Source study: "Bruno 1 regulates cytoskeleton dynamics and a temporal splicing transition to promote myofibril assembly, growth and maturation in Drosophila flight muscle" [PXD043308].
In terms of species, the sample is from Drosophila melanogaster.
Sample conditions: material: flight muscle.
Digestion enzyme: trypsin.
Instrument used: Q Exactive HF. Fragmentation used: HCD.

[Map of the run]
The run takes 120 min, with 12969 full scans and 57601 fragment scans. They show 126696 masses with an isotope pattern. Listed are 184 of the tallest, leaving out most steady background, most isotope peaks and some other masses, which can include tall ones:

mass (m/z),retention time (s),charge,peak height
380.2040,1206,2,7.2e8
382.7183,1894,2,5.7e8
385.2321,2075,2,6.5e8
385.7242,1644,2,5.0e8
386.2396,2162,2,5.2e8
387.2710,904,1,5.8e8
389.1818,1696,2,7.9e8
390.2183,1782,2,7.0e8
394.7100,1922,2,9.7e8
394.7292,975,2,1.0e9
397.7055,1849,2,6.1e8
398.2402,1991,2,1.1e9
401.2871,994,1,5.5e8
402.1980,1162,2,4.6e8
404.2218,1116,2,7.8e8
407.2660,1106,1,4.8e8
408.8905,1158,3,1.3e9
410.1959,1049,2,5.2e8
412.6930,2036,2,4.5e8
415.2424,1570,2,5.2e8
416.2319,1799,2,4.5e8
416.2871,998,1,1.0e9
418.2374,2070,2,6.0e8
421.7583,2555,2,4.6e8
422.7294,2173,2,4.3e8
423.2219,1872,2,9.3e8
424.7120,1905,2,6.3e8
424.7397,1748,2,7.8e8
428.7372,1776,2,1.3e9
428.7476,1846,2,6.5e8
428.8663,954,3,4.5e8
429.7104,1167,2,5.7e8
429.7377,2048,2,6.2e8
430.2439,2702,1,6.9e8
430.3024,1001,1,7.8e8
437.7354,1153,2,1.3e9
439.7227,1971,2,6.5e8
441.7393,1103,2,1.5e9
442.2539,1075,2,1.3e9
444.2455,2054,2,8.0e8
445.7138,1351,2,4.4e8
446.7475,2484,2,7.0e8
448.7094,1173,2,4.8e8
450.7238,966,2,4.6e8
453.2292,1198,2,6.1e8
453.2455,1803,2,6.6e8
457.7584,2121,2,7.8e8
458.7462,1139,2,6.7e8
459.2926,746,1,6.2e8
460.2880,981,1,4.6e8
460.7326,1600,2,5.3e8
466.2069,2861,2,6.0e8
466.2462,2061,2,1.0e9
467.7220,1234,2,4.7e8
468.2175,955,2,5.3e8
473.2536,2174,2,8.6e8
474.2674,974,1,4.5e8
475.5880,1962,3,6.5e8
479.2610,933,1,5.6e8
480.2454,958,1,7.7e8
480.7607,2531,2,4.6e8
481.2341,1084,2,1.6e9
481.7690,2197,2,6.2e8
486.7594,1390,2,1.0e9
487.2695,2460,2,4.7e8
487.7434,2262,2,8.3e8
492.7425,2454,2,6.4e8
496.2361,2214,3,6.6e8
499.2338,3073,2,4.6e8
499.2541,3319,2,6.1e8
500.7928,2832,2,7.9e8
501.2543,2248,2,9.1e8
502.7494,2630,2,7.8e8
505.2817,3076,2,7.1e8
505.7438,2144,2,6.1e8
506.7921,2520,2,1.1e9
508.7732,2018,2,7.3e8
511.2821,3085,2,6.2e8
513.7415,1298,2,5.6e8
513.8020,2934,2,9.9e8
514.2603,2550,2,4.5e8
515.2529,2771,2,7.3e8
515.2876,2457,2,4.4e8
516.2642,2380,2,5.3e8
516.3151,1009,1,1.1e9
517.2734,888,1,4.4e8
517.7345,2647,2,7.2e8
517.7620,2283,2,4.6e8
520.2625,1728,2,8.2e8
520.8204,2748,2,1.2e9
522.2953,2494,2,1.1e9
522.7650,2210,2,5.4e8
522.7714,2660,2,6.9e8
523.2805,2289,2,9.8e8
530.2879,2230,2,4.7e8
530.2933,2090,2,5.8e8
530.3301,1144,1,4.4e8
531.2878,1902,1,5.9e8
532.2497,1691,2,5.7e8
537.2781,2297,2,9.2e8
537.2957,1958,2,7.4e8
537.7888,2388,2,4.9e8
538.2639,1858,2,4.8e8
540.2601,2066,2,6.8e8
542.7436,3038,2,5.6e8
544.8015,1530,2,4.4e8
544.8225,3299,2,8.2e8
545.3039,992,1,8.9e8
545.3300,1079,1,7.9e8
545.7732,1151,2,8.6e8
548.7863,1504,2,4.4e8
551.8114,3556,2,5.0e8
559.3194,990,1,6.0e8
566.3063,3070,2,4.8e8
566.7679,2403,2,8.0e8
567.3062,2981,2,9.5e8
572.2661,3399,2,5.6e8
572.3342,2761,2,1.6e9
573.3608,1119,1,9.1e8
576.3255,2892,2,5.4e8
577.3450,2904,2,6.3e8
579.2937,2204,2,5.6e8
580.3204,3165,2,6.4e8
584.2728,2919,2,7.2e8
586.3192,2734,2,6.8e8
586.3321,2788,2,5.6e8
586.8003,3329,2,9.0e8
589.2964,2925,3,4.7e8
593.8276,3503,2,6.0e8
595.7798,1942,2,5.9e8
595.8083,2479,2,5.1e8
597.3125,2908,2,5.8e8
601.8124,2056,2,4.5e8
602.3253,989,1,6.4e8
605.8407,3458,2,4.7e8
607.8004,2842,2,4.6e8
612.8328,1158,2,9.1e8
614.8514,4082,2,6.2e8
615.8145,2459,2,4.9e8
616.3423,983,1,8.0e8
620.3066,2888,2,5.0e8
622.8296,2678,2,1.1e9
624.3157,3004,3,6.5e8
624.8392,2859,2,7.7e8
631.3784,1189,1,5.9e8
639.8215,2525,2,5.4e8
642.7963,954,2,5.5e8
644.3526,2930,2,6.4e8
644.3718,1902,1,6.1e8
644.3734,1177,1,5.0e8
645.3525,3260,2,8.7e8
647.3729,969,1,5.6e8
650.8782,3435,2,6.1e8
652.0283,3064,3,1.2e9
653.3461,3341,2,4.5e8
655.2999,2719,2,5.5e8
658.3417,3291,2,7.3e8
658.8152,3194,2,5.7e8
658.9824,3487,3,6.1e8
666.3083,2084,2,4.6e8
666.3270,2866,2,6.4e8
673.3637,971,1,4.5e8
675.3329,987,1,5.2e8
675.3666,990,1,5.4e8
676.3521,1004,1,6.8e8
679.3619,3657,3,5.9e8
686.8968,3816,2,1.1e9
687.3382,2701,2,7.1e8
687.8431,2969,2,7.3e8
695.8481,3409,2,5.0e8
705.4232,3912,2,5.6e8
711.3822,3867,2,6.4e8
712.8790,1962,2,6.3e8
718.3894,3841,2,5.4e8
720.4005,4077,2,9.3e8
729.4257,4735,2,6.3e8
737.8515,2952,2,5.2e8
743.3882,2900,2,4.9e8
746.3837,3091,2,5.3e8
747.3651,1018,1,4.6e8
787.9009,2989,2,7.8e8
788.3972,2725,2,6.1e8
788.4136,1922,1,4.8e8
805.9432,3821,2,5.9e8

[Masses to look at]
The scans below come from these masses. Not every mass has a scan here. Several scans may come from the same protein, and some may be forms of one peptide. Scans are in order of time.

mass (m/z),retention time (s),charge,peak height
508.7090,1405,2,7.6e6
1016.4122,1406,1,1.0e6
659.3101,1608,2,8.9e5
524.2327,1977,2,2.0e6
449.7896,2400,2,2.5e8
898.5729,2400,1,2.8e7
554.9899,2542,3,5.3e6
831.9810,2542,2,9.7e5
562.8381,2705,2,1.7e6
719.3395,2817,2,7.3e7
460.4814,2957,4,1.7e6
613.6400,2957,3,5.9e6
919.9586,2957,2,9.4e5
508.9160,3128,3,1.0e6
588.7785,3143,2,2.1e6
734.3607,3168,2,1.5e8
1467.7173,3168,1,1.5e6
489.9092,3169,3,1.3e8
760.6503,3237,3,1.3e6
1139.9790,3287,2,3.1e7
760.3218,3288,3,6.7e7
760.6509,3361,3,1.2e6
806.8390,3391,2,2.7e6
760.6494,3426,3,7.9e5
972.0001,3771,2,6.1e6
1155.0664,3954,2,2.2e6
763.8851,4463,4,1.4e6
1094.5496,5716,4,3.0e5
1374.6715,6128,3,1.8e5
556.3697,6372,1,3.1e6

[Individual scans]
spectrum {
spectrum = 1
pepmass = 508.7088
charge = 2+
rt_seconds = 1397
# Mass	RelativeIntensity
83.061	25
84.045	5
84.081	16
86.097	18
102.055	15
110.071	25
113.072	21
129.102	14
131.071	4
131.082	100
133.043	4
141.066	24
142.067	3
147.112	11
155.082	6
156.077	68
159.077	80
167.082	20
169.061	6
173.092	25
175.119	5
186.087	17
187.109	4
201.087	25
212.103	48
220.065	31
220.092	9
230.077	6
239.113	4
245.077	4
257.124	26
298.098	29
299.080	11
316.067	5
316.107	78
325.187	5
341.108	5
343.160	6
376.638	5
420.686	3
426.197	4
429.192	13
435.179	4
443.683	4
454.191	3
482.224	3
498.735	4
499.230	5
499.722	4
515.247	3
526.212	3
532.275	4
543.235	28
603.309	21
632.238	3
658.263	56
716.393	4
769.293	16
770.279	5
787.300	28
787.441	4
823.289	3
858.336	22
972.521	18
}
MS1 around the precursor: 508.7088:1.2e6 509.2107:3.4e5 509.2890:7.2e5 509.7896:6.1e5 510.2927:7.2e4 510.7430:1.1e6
Peptide candidates:
  ASAEDNLC(cam)H	secure, 99%
Marked peaks:
156.08  y1+
316.11  y2+
429.19  y3+
543.24  y4+
658.26  y5+
787.30  y6+
858.34  y7+
159.08  b2+
298.10  y2-H2O+
526.21  y4-NH3+
769.29  y6-H2O+
770.28  y6-NH3+
141.07  b2-H2O+
212.10  b3-H2O+
131.08  a2+
173.09  int AE-CO
201.09  int AE
230.08  int DN
245.08  int ED
343.16  int DNL
84.05  imm. E-H2O
86.10  imm. L/I
102.06  imm. E
110.07  imm. H
133.04  imm. C(cam)

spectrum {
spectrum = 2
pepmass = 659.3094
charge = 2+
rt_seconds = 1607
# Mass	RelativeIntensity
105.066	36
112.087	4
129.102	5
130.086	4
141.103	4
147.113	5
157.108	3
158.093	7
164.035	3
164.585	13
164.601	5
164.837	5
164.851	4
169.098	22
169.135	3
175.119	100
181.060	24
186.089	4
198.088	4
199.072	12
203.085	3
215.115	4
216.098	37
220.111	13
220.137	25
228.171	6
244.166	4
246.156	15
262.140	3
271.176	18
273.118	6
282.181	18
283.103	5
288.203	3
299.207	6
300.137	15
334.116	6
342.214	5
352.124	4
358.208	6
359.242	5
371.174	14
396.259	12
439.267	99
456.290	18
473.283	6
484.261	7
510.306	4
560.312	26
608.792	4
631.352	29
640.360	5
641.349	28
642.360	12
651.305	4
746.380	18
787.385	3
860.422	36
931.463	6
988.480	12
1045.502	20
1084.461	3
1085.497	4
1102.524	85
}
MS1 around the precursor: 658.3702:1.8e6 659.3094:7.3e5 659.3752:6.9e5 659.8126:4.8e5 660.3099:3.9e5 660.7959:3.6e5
Peptide candidates:
  SQGGGANN(deam)ASNLAR	secure, 98%
Marked peaks:
175.12  y1+
246.16  y2+
359.24  y3+
473.28  y4+
560.31  y5+
631.35  y6+
746.38  y7+
860.42  y8+
931.46  y9+
988.48  y10+
1045.50  y11+
1102.52  y12+
216.10  b2+
273.12  b3+
157.11  y1-H2O+
158.09  y1-NH3+
342.21  y3-NH3+
1085.50  y12-NH3+
198.09  b2-H2O+
199.07  b2-NH3+
186.09  int QG
112.09  imm. R-NH3

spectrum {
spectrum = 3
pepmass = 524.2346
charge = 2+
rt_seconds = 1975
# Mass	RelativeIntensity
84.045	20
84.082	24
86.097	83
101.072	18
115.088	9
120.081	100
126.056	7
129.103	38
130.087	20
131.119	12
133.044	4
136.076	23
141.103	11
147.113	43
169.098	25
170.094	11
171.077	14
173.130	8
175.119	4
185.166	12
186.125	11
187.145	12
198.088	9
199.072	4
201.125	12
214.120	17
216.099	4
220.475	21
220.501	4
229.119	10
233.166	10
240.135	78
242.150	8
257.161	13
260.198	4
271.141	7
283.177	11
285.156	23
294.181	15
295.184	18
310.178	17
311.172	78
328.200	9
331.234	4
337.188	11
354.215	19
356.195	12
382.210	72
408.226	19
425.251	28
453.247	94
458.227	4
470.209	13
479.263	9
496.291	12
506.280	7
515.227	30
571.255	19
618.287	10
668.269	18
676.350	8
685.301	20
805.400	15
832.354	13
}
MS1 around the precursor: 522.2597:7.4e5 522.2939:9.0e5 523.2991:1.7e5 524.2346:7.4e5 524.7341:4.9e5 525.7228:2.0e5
Peptide candidates:
  QSFNTC(cam)YK	secure, 99%
Marked peaks:
147.11  y1+
310.18  y2+
470.21  y3+
571.26  y4+
685.30  y5+
216.10  b2+
129.10  y1-H2O+
130.09  y1-NH3+
668.27  y5-NH3+
198.09  b2-H2O+
199.07  b2-NH3+
101.07  a1+
515.23  prec-H2O++
84.05  imm. Q-NH3
84.08  imm. K-NH3
120.08  imm. F
133.04  imm. C(cam)
136.08  imm. Y

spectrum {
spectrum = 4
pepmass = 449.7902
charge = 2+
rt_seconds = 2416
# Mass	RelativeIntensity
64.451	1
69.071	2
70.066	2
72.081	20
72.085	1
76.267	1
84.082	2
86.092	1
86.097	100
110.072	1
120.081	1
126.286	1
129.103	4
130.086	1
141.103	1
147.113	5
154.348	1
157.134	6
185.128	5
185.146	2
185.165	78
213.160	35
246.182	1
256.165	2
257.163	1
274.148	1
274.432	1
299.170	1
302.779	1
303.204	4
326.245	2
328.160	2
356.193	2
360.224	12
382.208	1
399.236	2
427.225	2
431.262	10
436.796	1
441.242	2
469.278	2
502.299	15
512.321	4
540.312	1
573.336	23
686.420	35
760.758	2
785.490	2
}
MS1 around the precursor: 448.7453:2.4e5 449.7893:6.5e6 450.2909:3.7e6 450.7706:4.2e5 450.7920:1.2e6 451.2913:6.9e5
Peptide candidates:
  IVLAAAGGVK	secure, 99%
Marked peaks:
147.11  y1+
246.18  y2+
303.20  y3+
360.22  y4+
431.26  y5+
502.30  y6+
573.34  y7+
686.42  y8+
785.49  y9+
213.16  b2+
326.25  b3+
129.10  y1-H2O+
130.09  y1-NH3+
185.17  a2+
157.13  int LA-CO
185.13  int LA
256.17  int LAA
72.08  imm. V
84.08  imm. K-NH3
86.10  imm. L/I

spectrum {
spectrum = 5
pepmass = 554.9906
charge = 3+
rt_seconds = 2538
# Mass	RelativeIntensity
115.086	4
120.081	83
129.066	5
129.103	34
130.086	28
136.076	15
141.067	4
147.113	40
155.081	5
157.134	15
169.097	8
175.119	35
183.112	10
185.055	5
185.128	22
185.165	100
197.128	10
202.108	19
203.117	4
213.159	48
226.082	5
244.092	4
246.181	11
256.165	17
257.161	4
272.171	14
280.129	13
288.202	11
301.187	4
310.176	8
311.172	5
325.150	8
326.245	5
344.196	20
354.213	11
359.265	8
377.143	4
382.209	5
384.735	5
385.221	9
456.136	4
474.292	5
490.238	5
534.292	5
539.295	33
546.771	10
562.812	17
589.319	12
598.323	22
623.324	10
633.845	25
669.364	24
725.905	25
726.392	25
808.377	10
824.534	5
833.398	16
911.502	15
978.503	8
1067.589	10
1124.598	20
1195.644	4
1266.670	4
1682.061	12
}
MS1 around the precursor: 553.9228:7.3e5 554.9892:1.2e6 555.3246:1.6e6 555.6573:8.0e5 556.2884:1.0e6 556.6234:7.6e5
Compared with scan 4, the neutral mass is about 764.38 Da heavier. The peaks in common include scan 4's b2+, b3+, y1+ and y2+. Shifted by that mass: that scan's y3+ to 1067.59 (y9+ here), y4+ to 1124.60 (y10+ here), y5+ to 1195.64 (y11+ here), y6+ to 1266.67 (y12+ here).
Peptide candidates:
  IVLAAAGGVK(cam)HDDLVK	favoured, 75%
Marked peaks:
147.11  y1+
246.18  y2+
359.27  y3+
474.29  y4+
589.32  y5+
911.50  y7+
1067.59  y9+
534.29  y9++
1124.60  y10+
562.81  y10++
1195.64  y11+
598.32  y11++
1266.67  y12+
633.85  y12++
669.36  y13++
725.91  y14++
213.16  b2+
326.25  b3+
129.10  y1-H2O+
130.09  y1-NH3+
185.17  a2+
129.07  int AG
157.13  int LA-CO
185.13  int LA
256.17  int LAA

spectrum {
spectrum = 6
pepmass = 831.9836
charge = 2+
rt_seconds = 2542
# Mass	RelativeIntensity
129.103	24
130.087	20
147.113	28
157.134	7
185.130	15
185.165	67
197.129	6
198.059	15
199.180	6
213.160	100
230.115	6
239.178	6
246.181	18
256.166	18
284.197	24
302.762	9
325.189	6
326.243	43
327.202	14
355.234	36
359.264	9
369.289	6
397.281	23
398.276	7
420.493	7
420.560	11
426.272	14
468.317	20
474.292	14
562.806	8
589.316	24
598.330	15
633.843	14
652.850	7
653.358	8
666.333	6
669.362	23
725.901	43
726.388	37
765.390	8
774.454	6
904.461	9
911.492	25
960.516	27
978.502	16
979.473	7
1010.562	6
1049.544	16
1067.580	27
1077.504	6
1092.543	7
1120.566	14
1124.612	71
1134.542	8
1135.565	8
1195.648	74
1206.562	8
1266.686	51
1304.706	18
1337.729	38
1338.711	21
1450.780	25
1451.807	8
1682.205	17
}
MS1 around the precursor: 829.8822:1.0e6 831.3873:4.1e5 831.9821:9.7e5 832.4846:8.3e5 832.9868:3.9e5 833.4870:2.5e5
Against scan 4, the neutral mass is about 764.39 Da heavier. Shared peaks include scan 4's b2+, b3+, y1+ and y2+. Moved by the same mass: scan 4's y3+ to 1067.58 (y9+ here), y4+ to 1124.61 (y10+ here), y5+ to 1195.65 (y11+ here), y6+ to 1266.69 (y12+ here), y7+ to 1337.73 (y13+ here).
Peptide candidates:
  IVLAAAGGVK(cam)HDDLVK	favoured, 80%
  IVLAAAGGVKH(cam)DDLVK	outside chance, 10%
These differ only in where the modification sits.
Marked peaks (first sequence):
147.11  y1+
246.18  y2+
359.26  y3+
474.29  y4+
589.32  y5+
726.39  y6+
911.49  y7+
1010.56  y8+
1067.58  y9+
1124.61  y10+
562.81  y10++
1195.65  y11+
598.33  y11++
1266.69  y12+
633.84  y12++
1337.73  y13+
669.36  y13++
1450.78  y14+
725.90  y14++
213.16  b2+
326.24  b3+
397.28  b4+
468.32  b5+
1304.71  b13+
652.85  b13++
129.10  y1-H2O+
130.09  y1-NH3+
185.17  a2+
369.29  a4+
157.13  int LA-CO
185.13  int LA
256.17  int LAA
284.20  int VLA
327.20  int LAAA
355.23  int VLAA

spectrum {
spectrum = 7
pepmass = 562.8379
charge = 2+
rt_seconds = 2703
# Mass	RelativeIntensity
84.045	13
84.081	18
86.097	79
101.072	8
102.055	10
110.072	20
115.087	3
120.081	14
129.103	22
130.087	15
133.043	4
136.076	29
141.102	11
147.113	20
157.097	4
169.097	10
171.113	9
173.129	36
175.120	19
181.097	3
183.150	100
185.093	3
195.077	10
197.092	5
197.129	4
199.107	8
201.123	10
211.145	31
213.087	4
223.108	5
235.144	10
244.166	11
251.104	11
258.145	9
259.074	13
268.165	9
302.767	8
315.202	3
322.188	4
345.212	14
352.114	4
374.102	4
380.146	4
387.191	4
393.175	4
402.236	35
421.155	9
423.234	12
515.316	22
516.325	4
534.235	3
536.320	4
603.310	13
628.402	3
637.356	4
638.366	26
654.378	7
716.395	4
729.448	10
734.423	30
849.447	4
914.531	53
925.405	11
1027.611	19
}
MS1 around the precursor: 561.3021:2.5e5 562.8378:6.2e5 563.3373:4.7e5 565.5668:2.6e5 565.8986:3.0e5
Peptide candidates:
  PLGQTILGPTK	secure, 99%
Marked peaks:
147.11  y1+
345.21  y3+
402.24  y4+
515.32  y5+
628.40  y6+
729.45  y7+
914.53  y9+
1027.61  y10+
211.15  b2+
268.17  b3+
129.10  y1-H2O+
130.09  y1-NH3+
183.15  a2+
171.11  int LG
181.10  int PT-H2O
199.11  int PT
84.05  imm. Q-NH3
84.08  imm. K-NH3
86.10  imm. L/I
101.07  imm. Q

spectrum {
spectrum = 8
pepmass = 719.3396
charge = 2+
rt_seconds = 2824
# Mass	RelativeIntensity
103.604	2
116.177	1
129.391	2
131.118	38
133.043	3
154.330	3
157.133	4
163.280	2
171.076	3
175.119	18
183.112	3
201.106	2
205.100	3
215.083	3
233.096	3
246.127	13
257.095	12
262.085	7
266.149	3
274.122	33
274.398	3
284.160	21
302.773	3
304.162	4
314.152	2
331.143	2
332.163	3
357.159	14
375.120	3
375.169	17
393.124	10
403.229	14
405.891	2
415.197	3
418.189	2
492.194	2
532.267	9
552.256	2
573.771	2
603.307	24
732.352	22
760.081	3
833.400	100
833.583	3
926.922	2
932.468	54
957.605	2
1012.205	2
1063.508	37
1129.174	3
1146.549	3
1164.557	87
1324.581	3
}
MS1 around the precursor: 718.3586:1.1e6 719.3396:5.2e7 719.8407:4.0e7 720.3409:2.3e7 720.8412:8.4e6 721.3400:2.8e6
Peptide candidates:
  LC(cam)TMVTEAEVER	secure, 99%
Marked peaks:
175.12  y1+
304.16  y2+
403.23  y3+
532.27  y4+
603.31  y5+
732.35  y6+
833.40  y7+
932.47  y8+
1063.51  y9+
1164.56  y10+
1324.58  y11+
274.12  b2+
375.17  b3+
1146.55  y10-H2O+
573.77  y10-H2O++
357.16  b3-H2O+
246.13  a2+
205.10  int TM-CO
215.08  int TM-H2O
233.10  int TM
262.09  int C(cam)T
314.15  int TMV-H2O
332.16  int TMV
393.12  int C(cam)TM
492.19  int C(cam)TMV
133.04  imm. C(cam)

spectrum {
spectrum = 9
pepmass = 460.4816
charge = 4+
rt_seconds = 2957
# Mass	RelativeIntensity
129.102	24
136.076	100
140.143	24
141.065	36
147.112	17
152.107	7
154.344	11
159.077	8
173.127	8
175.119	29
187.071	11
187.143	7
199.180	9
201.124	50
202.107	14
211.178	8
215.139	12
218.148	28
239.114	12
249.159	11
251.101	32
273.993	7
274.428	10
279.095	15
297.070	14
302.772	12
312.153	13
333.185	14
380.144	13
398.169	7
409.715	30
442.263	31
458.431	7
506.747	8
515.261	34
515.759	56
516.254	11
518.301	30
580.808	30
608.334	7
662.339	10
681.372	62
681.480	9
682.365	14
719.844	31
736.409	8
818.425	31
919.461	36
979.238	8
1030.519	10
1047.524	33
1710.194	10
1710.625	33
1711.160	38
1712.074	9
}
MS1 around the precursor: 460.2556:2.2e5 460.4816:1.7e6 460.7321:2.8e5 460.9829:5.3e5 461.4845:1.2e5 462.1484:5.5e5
Peptide candidates:
  ADLTDYIQTHYK(cam)ASR	probable, 90%
Marked peaks:
175.12  y1+
333.19  y3+
518.30  y4+
681.37  y5+
818.43  y6+
409.72  y6++
919.46  y7+
1047.52  y8+
580.81  y9++
662.34  y10++
719.84  y11++
187.07  b2+
1030.52  y8-NH3+
515.26  y8-H2O++
515.76  y8-NH3++
159.08  a2+
187.14  int LT-CO
215.14  int LT
239.11  int TH
251.10  int DY-CO
279.10  int DY
380.14  int TDY
136.08  imm. Y

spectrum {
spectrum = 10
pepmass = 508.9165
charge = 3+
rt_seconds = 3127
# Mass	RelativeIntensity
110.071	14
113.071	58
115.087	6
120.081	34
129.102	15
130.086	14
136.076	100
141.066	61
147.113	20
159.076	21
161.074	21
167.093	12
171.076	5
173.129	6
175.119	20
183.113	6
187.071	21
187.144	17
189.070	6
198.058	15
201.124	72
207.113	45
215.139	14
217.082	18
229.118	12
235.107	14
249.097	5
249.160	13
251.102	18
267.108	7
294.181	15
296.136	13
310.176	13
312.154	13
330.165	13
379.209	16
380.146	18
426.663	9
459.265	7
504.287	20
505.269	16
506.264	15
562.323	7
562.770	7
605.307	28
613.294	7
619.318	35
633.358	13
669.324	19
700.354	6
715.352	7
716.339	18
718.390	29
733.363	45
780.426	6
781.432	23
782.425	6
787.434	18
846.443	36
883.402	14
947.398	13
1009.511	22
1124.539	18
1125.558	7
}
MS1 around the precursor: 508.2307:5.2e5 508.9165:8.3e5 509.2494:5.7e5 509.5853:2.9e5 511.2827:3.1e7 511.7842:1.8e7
Against scan 9, this peptide measures about 314.17 Da lighter. Shared peaks include scan 9's b2+. Moved by the same mass, divided by the ion's charge: that scan's y8+ to 733.36 (y5+ here), y11++ to 562.77 (y8++ here).
Peptide candidates:
  ADLTDYIQTH(cam)YK	favoured, 75%
Marked peaks:
147.11  y1+
310.18  y2+
605.31  y4+
733.36  y5+
846.44  y6+
1009.51  y7+
1124.54  y8+
562.77  y8++
613.29  y9++
187.07  b2+
129.10  y1-H2O+
130.09  y1-NH3+
715.35  y5-H2O+
716.34  y5-NH3+
159.08  a2+
312.15  int DLT-H2O
330.17  int DLT
380.15  int TDY
506.26  int YIQT
110.07  imm. H
136.08  imm. Y

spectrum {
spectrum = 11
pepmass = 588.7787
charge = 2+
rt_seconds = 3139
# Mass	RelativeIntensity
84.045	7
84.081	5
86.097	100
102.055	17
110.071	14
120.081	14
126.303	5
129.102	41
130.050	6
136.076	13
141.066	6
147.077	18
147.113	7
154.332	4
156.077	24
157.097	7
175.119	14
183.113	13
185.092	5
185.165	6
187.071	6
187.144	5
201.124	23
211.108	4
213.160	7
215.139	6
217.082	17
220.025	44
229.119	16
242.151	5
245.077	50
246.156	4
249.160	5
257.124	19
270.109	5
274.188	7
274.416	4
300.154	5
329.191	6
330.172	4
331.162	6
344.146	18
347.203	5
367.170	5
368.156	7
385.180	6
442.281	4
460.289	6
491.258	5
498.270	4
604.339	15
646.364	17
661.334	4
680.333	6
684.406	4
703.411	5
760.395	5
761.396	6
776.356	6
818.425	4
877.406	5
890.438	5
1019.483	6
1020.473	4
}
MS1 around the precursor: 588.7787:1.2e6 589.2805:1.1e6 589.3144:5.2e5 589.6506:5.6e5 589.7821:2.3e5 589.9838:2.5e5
Peptide candidates:
  ADLTDYIQTH	secure, 99%
Marked peaks:
156.08  y1+
257.12  y2+
385.18  y3+
498.27  y4+
661.33  y5+
776.36  y6+
877.41  y7+
187.07  b2+
300.15  b3+
367.17  y3-H2O+
368.16  y3-NH3+
84.05  imm. Q-NH3
86.10  imm. L/I
110.07  imm. H
136.08  imm. Y

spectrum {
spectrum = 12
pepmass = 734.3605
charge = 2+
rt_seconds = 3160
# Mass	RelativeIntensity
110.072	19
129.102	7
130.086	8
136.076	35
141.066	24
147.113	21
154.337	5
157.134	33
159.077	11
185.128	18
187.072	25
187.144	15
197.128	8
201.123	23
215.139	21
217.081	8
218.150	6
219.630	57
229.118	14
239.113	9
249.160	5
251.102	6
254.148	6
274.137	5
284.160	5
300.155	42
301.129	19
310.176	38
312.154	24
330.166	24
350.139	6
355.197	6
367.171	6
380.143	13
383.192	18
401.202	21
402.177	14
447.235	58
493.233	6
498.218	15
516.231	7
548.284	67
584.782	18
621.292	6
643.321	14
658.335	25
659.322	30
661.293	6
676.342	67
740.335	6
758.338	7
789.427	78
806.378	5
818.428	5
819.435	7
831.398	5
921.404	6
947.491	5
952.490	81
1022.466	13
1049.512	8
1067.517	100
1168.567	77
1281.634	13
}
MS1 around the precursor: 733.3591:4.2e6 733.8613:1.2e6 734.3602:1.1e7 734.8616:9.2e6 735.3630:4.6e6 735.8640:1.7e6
Compared with scan 11, this peptide measures about 291.16 Da heavier. Shared peaks include that scan's b2+ and b3+. Moved by the same mass: that scan's y1+ to 447.24 (y3+ here), y2+ to 548.28 (y4+ here), y3+ to 676.34 (y5+ here), y4+ to 789.43 (y6+ here), y5+ to 952.49 (y7+ here).
Peptide candidates:
  ADLTDYIQTHYK	secure, 99%
Marked peaks:
147.11  y1+
310.18  y2+
447.24  y3+
548.28  y4+
676.34  y5+
789.43  y6+
952.49  y7+
1067.52  y8+
1168.57  y9+
584.78  y9++
187.07  b2+
300.16  b3+
401.20  b4+
516.23  b5+
129.10  y1-H2O+
130.09  y1-NH3+
658.34  y5-H2O+
659.32  y5-NH3+
1049.51  y8-H2O+
383.19  b4-H2O+
498.22  b5-H2O+
159.08  a2+
187.14  int LT-CO
197.13  int LT-H2O
201.12  int DL-CO
215.14  int LT
217.08  int TD
229.12  int DL
239.11  int TH
301.13  int HY
312.15  int DLT-H2O
330.17  int DLT
367.17  int QTH
380.14  int TDY
402.18  int THY
493.23  int LTDY
110.07  imm. H
136.08  imm. Y

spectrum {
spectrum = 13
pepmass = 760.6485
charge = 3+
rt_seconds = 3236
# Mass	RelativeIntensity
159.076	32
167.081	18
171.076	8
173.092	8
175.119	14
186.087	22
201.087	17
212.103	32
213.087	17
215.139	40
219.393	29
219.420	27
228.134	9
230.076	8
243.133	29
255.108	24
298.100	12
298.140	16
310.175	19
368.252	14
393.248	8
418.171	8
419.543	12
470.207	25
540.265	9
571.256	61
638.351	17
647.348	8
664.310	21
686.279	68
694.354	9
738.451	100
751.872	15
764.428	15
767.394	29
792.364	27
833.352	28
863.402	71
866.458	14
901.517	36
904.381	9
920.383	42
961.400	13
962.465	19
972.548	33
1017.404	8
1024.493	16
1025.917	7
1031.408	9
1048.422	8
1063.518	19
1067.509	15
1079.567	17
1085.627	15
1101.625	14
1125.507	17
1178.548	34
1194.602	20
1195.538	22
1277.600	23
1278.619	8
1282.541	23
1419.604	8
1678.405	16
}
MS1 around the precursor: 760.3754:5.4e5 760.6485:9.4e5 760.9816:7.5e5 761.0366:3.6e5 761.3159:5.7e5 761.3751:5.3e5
Relative to scan 3, the neutral mass is about 1232.47 Da heavier. Recurring here: that scan's y2+, y3+ and y4+.
Peptide candidates:
  ASAEDNLC(cam)HSFQSFN(deam)TC(cam)YK	secure, 99%
Marked peaks:
310.18  y2+
470.21  y3+
571.26  y4+
686.28  y5+
833.35  y6+
920.38  y7+
1282.54  y10+
1419.60  y11+
961.40  y15++
1025.92  y16++
159.08  b2+
1031.41  y8-NH3+
1017.40  y16-NH3++
212.10  b3-H2O+

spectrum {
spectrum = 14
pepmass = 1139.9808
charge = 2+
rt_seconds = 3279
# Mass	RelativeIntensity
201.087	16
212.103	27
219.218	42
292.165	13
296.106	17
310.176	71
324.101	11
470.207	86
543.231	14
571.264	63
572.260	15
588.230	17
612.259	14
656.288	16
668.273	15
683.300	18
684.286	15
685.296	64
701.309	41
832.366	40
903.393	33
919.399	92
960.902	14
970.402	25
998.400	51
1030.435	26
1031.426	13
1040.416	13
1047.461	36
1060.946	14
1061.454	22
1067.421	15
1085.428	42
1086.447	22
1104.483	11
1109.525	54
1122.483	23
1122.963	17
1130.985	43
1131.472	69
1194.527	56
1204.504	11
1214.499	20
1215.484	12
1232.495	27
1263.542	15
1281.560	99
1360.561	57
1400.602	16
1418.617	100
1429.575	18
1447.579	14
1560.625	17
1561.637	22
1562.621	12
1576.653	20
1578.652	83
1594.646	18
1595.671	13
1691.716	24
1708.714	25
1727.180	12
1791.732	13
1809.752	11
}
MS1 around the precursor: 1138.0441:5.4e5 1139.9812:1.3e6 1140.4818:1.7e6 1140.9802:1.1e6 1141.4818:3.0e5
Relative to scan 13, this peptide measures about 0.98 Da lighter. Recurring here: that scan's y2+, y3+ and y4+. Shifted by that mass: that scan's y5+ to 685.30, y6+ to 832.37, y7+ to 919.40, y10+ to 1281.56, y11+ to 1418.62.
Peptide candidates:
  ASAEDNLC(cam)HSFQSFNTC(cam)YK	secure, 99%
Marked peaks:
310.18  y2+
470.21  y3+
571.26  y4+
685.30  y5+
832.37  y6+
919.40  y7+
1047.46  y8+
1194.53  y9+
1281.56  y10+
1418.62  y11+
1578.65  y12+
1691.72  y13+
903.39  y14++
960.90  y15++
1060.95  y17++
588.23  b6+
701.31  b7+
998.40  b9+
1085.43  b10+
1232.50  b11+
1360.56  b12+
1447.58  b13+
1594.65  b14+
1708.71  b15+
1809.75  b16+
292.17  y2-H2O+
668.27  y5-NH3+
1030.44  y8-NH3+
1263.54  y10-H2O+
1400.60  y11-H2O+
1560.63  y12-H2O+
1561.64  y12-NH3+
212.10  b3-H2O+
683.30  b7-H2O+
684.29  b7-NH3+
1067.42  b10-H2O+
1214.50  b11-H2O+
1215.48  b11-NH3+
1429.58  b13-H2O+
1576.65  b14-H2O+
1791.73  b16-H2O+
970.40  a9+
1204.50  a11+
1130.99  prec-H2O++
1131.47  prec-NH3++
201.09  int AE
296.11  int C(cam)Y-CO
324.10  int C(cam)Y
1061.45  y17++ iso1

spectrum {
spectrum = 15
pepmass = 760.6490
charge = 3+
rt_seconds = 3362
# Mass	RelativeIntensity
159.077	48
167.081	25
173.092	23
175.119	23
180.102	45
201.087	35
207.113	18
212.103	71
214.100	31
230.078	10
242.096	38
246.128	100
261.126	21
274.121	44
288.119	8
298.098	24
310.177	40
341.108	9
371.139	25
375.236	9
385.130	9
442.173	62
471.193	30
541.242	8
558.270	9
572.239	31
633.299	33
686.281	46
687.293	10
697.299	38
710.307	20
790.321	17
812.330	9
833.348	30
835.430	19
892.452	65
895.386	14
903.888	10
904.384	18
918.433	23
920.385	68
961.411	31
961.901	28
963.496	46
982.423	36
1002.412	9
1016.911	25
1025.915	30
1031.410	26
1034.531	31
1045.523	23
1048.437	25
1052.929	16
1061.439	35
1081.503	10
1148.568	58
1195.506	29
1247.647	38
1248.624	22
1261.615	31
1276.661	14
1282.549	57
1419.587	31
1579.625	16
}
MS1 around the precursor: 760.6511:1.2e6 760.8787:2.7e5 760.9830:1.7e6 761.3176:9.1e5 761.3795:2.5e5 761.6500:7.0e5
Peptide candidates:
  ASAEDNLC(cam)HSFQSFN(deam)TC(cam)YK	outside chance, 35%
Marked peaks:
310.18  y2+
686.28  y5+
833.35  y6+
920.39  y7+
1048.44  y8+
1195.51  y9+
1282.55  y10+
1419.59  y11+
710.31  y11++
1579.63  y12+
790.32  y12++
903.89  y14++
961.41  y15++
1025.92  y16++
1061.44  y17++
159.08  b2+
1031.41  y8-NH3+
895.39  y14-NH3++
1016.91  y16-H2O++
1052.93  y17-NH3++
212.10  b3-H2O+
288.12  int SAE
385.13  int C(cam)HS
904.38  y14++ iso1

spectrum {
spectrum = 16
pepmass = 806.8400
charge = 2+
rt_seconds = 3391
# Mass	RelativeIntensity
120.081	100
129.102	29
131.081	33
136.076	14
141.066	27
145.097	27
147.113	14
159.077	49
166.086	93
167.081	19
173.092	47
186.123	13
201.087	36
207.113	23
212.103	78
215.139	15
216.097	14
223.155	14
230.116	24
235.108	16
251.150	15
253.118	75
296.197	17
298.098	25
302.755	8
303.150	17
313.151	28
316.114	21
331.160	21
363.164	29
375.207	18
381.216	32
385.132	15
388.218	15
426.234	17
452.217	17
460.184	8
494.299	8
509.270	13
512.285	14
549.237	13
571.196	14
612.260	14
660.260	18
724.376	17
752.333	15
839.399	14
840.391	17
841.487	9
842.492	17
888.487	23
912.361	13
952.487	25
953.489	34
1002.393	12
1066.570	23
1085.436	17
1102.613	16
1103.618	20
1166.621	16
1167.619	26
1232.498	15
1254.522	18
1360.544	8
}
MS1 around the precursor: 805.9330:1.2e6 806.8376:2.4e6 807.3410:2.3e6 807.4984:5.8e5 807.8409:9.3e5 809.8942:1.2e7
Relative to scan 1, the neutral mass is about 596.26 Da heavier. The peaks in common include scan 1's b2+. Moved by the same mass: that scan's y1+ to 752.33 (y6+ here), y2+ to 912.36 (y7+ here), y5+ to 1254.52 (y10+ here).
Peptide candidates:
  ASAEDNLC(cam)HSFQSF	secure, 99%
Marked peaks:
166.09  y1+
253.12  y2+
752.33  y6+
912.36  y7+
1254.52  y10+
159.08  b2+
230.12  b3+
1085.44  b10+
1232.50  b11+
1360.54  b12+
235.11  y2-H2O+
363.16  y3-H2O+
141.07  b2-H2O+
212.10  b3-H2O+
571.20  b6-NH3+
131.08  a2+
173.09  int AE-CO
201.09  int AE
216.10  int QS
298.10  int C(cam)H
316.11  int AED
120.08  imm. F

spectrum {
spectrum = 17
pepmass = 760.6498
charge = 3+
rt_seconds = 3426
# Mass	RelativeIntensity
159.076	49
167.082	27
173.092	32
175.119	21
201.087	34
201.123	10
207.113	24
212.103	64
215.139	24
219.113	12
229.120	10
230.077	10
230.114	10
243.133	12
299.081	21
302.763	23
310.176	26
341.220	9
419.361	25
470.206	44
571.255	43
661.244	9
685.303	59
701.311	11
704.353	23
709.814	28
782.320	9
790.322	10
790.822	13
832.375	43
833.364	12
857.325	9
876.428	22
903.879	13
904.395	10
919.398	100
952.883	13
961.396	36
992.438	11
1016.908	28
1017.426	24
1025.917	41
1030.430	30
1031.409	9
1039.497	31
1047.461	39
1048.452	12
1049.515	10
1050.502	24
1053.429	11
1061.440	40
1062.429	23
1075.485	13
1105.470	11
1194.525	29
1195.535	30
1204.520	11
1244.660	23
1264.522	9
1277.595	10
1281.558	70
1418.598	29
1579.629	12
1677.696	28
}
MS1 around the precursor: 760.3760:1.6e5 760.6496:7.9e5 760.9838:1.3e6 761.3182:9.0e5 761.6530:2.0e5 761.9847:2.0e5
The same precursor as scan 13, but 3 min later. A modification may sit on another residue here, which would move the fragments between the two sites. The peaks in common include that scan's b2+, y2+, y3+, y4+, y15++ and y16++.
Peptide candidates:
  ASAEDN(deam)LC(cam)HSFQSFNTC(cam)YK	favoured, 80%
Marked peaks:
310.18  y2+
470.21  y3+
571.26  y4+
685.30  y5+
832.38  y6+
919.40  y7+
1047.46  y8+
1194.53  y9+
1281.56  y10+
1418.60  y11+
709.81  y11++
903.88  y14++
961.40  y15++
1025.92  y16++
1061.44  y17++
159.08  b2+
230.11  b3+
1030.43  y8-NH3+
1264.52  y10-NH3+
952.88  y15-NH3++
1016.91  y16-H2O++
212.10  b3-H2O+
173.09  int AE-CO
201.09  int AE
201.12  int N(deam)L-CO
229.12  int N(deam)L
1195.54  y9+ iso1

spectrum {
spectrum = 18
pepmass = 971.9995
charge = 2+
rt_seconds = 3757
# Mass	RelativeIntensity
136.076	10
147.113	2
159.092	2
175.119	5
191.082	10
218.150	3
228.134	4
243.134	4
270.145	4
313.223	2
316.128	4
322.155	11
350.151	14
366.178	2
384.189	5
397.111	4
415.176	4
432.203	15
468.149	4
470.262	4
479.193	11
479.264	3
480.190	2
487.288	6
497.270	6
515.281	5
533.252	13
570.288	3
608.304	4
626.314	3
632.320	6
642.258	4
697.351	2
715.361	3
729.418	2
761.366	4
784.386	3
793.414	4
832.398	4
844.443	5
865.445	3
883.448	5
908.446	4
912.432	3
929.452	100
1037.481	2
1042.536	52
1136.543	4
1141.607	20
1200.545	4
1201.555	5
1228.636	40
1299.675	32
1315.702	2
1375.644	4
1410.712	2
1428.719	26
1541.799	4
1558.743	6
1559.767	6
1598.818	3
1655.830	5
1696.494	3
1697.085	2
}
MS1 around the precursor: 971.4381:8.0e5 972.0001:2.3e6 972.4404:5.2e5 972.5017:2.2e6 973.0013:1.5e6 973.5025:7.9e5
Peptide candidates:
  SSLGGLEASVLPAEVTPC(cam)R	secure, 99%
Marked peaks:
175.12  y1+
432.20  y3+
533.25  y4+
632.32  y5+
761.37  y6+
832.40  y7+
929.45  y8+
1042.54  y9+
1141.61  y10+
1228.64  y11+
1299.68  y12+
1428.72  y13+
1541.80  y14+
1598.82  y15+
1655.83  y16+
515.28  b6+
715.36  b8+
415.18  y3-NH3+
912.43  y8-NH3+
1410.71  y13-H2O+
270.15  b3-H2O+
384.19  b5-H2O+
497.27  b6-H2O+
626.31  b7-H2O+
697.35  b8-H2O+
784.39  b9-H2O+
883.45  b10-H2O+
487.29  a6+
228.13  int LGG
243.13  int LE

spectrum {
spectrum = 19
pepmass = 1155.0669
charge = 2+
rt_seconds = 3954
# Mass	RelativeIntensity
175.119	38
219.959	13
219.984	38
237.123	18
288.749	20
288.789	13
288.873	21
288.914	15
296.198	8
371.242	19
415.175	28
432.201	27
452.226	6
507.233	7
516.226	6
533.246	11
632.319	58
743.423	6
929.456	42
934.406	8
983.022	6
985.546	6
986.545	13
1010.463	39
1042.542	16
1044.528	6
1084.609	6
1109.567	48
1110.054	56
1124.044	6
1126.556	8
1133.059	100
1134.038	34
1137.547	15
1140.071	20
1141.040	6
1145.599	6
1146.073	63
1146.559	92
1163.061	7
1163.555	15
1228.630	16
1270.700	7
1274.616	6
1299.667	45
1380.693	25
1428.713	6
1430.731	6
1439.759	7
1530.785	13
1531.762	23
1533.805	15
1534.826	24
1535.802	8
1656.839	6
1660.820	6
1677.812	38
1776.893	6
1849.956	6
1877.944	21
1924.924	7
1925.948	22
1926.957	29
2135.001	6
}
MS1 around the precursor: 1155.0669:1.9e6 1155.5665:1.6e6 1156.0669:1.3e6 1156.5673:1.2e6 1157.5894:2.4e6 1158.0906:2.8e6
Peptide candidates:
  LAC(cam)SSLGGLEASVLPAEVTPC(cam)R with a sodium ion in place of a proton (+21.982 Da); the site is not settled	uncertain, 40%
Marked peaks:
175.12  y1+
432.20  y3+
533.25  y4+
929.46  y8+
1042.54  y9+
1228.63  y11+
1299.67  y12+
632.32  b6+
1010.46  b10+
1380.69  b14+
1677.81  b17+
1776.89  b18+
1877.94  b19+
2135.00  b21+
415.18  y3-NH3+
516.23  y4-NH3+
1660.82  y16-NH3+
1530.79  b16-H2O+
1146.07  prec-H2O++
1146.56  prec-NH3++

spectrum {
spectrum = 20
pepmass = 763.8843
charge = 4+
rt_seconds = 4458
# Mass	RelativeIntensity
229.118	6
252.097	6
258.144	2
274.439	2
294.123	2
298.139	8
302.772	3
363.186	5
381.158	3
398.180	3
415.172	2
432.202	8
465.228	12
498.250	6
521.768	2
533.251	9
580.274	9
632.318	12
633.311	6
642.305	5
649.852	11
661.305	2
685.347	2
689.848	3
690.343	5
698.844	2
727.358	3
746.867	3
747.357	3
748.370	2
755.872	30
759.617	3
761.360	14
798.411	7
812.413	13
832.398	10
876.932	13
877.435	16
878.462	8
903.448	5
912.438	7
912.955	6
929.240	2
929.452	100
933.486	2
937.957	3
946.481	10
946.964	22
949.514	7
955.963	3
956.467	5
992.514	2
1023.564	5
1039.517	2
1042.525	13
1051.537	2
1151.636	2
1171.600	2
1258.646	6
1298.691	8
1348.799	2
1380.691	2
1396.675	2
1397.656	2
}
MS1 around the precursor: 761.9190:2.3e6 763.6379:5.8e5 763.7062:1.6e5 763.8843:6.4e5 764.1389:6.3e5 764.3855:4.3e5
Peptide candidates: no peptide assigned

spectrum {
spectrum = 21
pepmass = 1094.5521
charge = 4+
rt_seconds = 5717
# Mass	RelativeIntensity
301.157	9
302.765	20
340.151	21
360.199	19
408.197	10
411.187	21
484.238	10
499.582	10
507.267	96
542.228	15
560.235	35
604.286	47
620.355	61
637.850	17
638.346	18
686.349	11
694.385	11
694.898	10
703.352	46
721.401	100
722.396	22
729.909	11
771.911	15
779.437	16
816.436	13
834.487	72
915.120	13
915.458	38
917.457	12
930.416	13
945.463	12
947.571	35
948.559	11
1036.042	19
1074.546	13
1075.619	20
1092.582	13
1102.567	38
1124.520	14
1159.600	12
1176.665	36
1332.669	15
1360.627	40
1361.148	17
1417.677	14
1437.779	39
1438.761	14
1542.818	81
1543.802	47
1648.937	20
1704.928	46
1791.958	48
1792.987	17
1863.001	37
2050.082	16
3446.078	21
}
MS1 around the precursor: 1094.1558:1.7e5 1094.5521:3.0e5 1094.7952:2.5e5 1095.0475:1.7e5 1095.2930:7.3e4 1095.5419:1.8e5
Peptide candidates:
  VRDDSLPLAHVAIAVEGC(cam)GWTDQDNIPLMVANTLVGAWDR	probable, 90%
Marked peaks:
604.29  y5+
703.35  y6+
816.44  y7+
1102.57  y10+
1332.67  y12+
1542.82  y14+
771.91  y14++
686.35  b6+
637.85  b12++
694.39  b13++
729.91  b14++
779.44  b15++
1360.63  b25++
507.27  y9-H2O++
721.40  b14-NH3++
638.35  b12++ iso1

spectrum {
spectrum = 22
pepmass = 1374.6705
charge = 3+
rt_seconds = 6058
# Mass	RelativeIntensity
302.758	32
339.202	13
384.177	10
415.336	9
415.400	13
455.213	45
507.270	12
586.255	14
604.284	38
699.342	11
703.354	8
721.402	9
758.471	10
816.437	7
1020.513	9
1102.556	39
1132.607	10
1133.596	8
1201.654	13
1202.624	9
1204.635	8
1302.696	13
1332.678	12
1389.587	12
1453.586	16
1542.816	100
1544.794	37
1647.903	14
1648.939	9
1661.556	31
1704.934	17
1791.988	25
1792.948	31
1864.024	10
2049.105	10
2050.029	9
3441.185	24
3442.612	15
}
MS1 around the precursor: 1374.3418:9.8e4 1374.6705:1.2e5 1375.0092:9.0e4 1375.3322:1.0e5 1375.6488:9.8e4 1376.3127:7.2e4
Peptide candidates:
  DDSLPLAHVAIAVEGC(cam)GWTDQDNIPLMVANTLVGAWDR via the M+2 peak	uncertain, 50%
  DDSLPLAHVAIAVEGC(cam)GWTDQDN(deam)IPLMVANTLVGAWDR via the M+1 peak	outside chance, 5%
Deamidation and a 13C precursor both add about 1 Da.
Marked peaks (first sequence):
604.28  y5+
703.35  y6+
816.44  y7+
1102.56  y10+
1332.68  y12+
1542.82  y14+
1132.61  b11+
1302.70  b13+
507.27  y9-H2O++

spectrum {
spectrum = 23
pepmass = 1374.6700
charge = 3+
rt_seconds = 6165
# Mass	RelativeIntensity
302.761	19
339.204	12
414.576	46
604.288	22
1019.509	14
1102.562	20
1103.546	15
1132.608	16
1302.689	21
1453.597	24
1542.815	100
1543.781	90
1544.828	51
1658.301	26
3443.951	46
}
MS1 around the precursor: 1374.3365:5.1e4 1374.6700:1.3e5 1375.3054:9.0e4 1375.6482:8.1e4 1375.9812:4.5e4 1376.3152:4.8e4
Peptide candidates:
  DDSLPLAHVAIAVEGC(cam)GWTDQDNIPLMVANTLVGAWDR via the M+2 peak	uncertain, 45%
  DDSLPLAHVAIAVEGC(cam)GWTDQDN(deam)IPLMVANTLVGAWDR via the M+1 peak	outside chance, 5%
Deamidation and a 13C precursor both add about 1 Da.
Marked peaks (first sequence):
604.29  y5+
1102.56  y10+
1542.82  y14+
1019.51  b10+
1132.61  b11+
1302.69  b13+

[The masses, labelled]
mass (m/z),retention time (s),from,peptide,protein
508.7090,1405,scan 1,ASAEDNLC(cam)H,UQCR-C1
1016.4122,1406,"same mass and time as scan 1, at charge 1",ASAEDNLC(cam)H,UQCR-C1
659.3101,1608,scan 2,SQGGGANN(deam)ASNLAR,UQCR-C1
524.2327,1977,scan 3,QSFNTC(cam)YK,UQCR-C1
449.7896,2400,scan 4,IVLAAAGGVK,UQCR-C1
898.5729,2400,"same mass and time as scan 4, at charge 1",IVLAAAGGVK,UQCR-C1
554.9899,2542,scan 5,IVLAAAGGVK(cam)HDDLVK (uncertain),"UQCR-C1, if the peptide is right"
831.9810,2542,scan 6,IVLAAAGGVK(cam)HDDLVK (site uncertain),UQCR-C1
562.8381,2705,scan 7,PLGQTILGPTK,UQCR-C1
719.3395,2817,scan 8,LC(cam)TMVTEAEVER,UQCR-C1
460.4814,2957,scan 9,ADLTDYIQTHYK(cam)ASR,UQCR-C1
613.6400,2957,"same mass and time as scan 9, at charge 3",ADLTDYIQTHYK(cam)ASR,UQCR-C1
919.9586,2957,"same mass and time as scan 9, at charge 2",ADLTDYIQTHYK(cam)ASR,UQCR-C1
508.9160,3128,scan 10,ADLTDYIQTH(cam)YK (uncertain),"UQCR-C1, if the peptide is right"
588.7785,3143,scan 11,ADLTDYIQTH,UQCR-C1
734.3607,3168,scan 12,ADLTDYIQTHYK,UQCR-C1
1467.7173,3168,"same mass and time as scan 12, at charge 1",ADLTDYIQTHYK,UQCR-C1
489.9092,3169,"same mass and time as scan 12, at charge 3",ADLTDYIQTHYK,UQCR-C1
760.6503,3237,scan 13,ASAEDNLC(cam)HSFQSFN(deam)TC(cam)YK,UQCR-C1
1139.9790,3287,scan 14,ASAEDNLC(cam)HSFQSFNTC(cam)YK,UQCR-C1
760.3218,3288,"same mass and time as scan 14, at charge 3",ASAEDNLC(cam)HSFQSFNTC(cam)YK,UQCR-C1
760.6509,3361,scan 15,ASAEDNLC(cam)HSFQSFN(deam)TC(cam)YK (only a guess),"UQCR-C1, if the peptide is right"
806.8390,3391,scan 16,ASAEDNLC(cam)HSFQSF,UQCR-C1
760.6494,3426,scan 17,ASAEDN(deam)LC(cam)HSFQSFNTC(cam)YK (uncertain),"UQCR-C1, if the peptide is right"
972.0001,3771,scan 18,SSLGGLEASVLPAEVTPC(cam)R,UQCR-C1
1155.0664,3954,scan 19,"LAC(cam)SSLGGLEASVLPAEVTPC(cam)R and a sodium ion in place of a proton (+21.982 Da), position not fixed by the fragments (only a guess)","UQCR-C1, if the peptide is right"
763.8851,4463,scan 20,no label,-
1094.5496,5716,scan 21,VRDDSLPLAHVAIAVEGC(cam)GWTDQDNIPLMVANTLVGAWDR,UQCR-C1
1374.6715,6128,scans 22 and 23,DDSLPLAHVAIAVEGC(cam)GWTDQDNIPLMVANTLVGAWDR via the M+2 peak (uncertain),"UQCR-C1, if the peptide is right"
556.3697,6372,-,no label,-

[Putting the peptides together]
- Scans 1, 2, 3, 4, 6, 7, 8, 9, 11, 12, 13, 14, 16, 18 and 21: 14 peptides of Mitochondrial-processing peptidase subunit beta (UQCR-C1, Q9VFF0). These scans cover residues 189-199, 207-237, 241-259, 267-339 and 369-380 of its 470 residues. Scans 5, 10, 15, 17, 19, 22 and 23 may belong here too.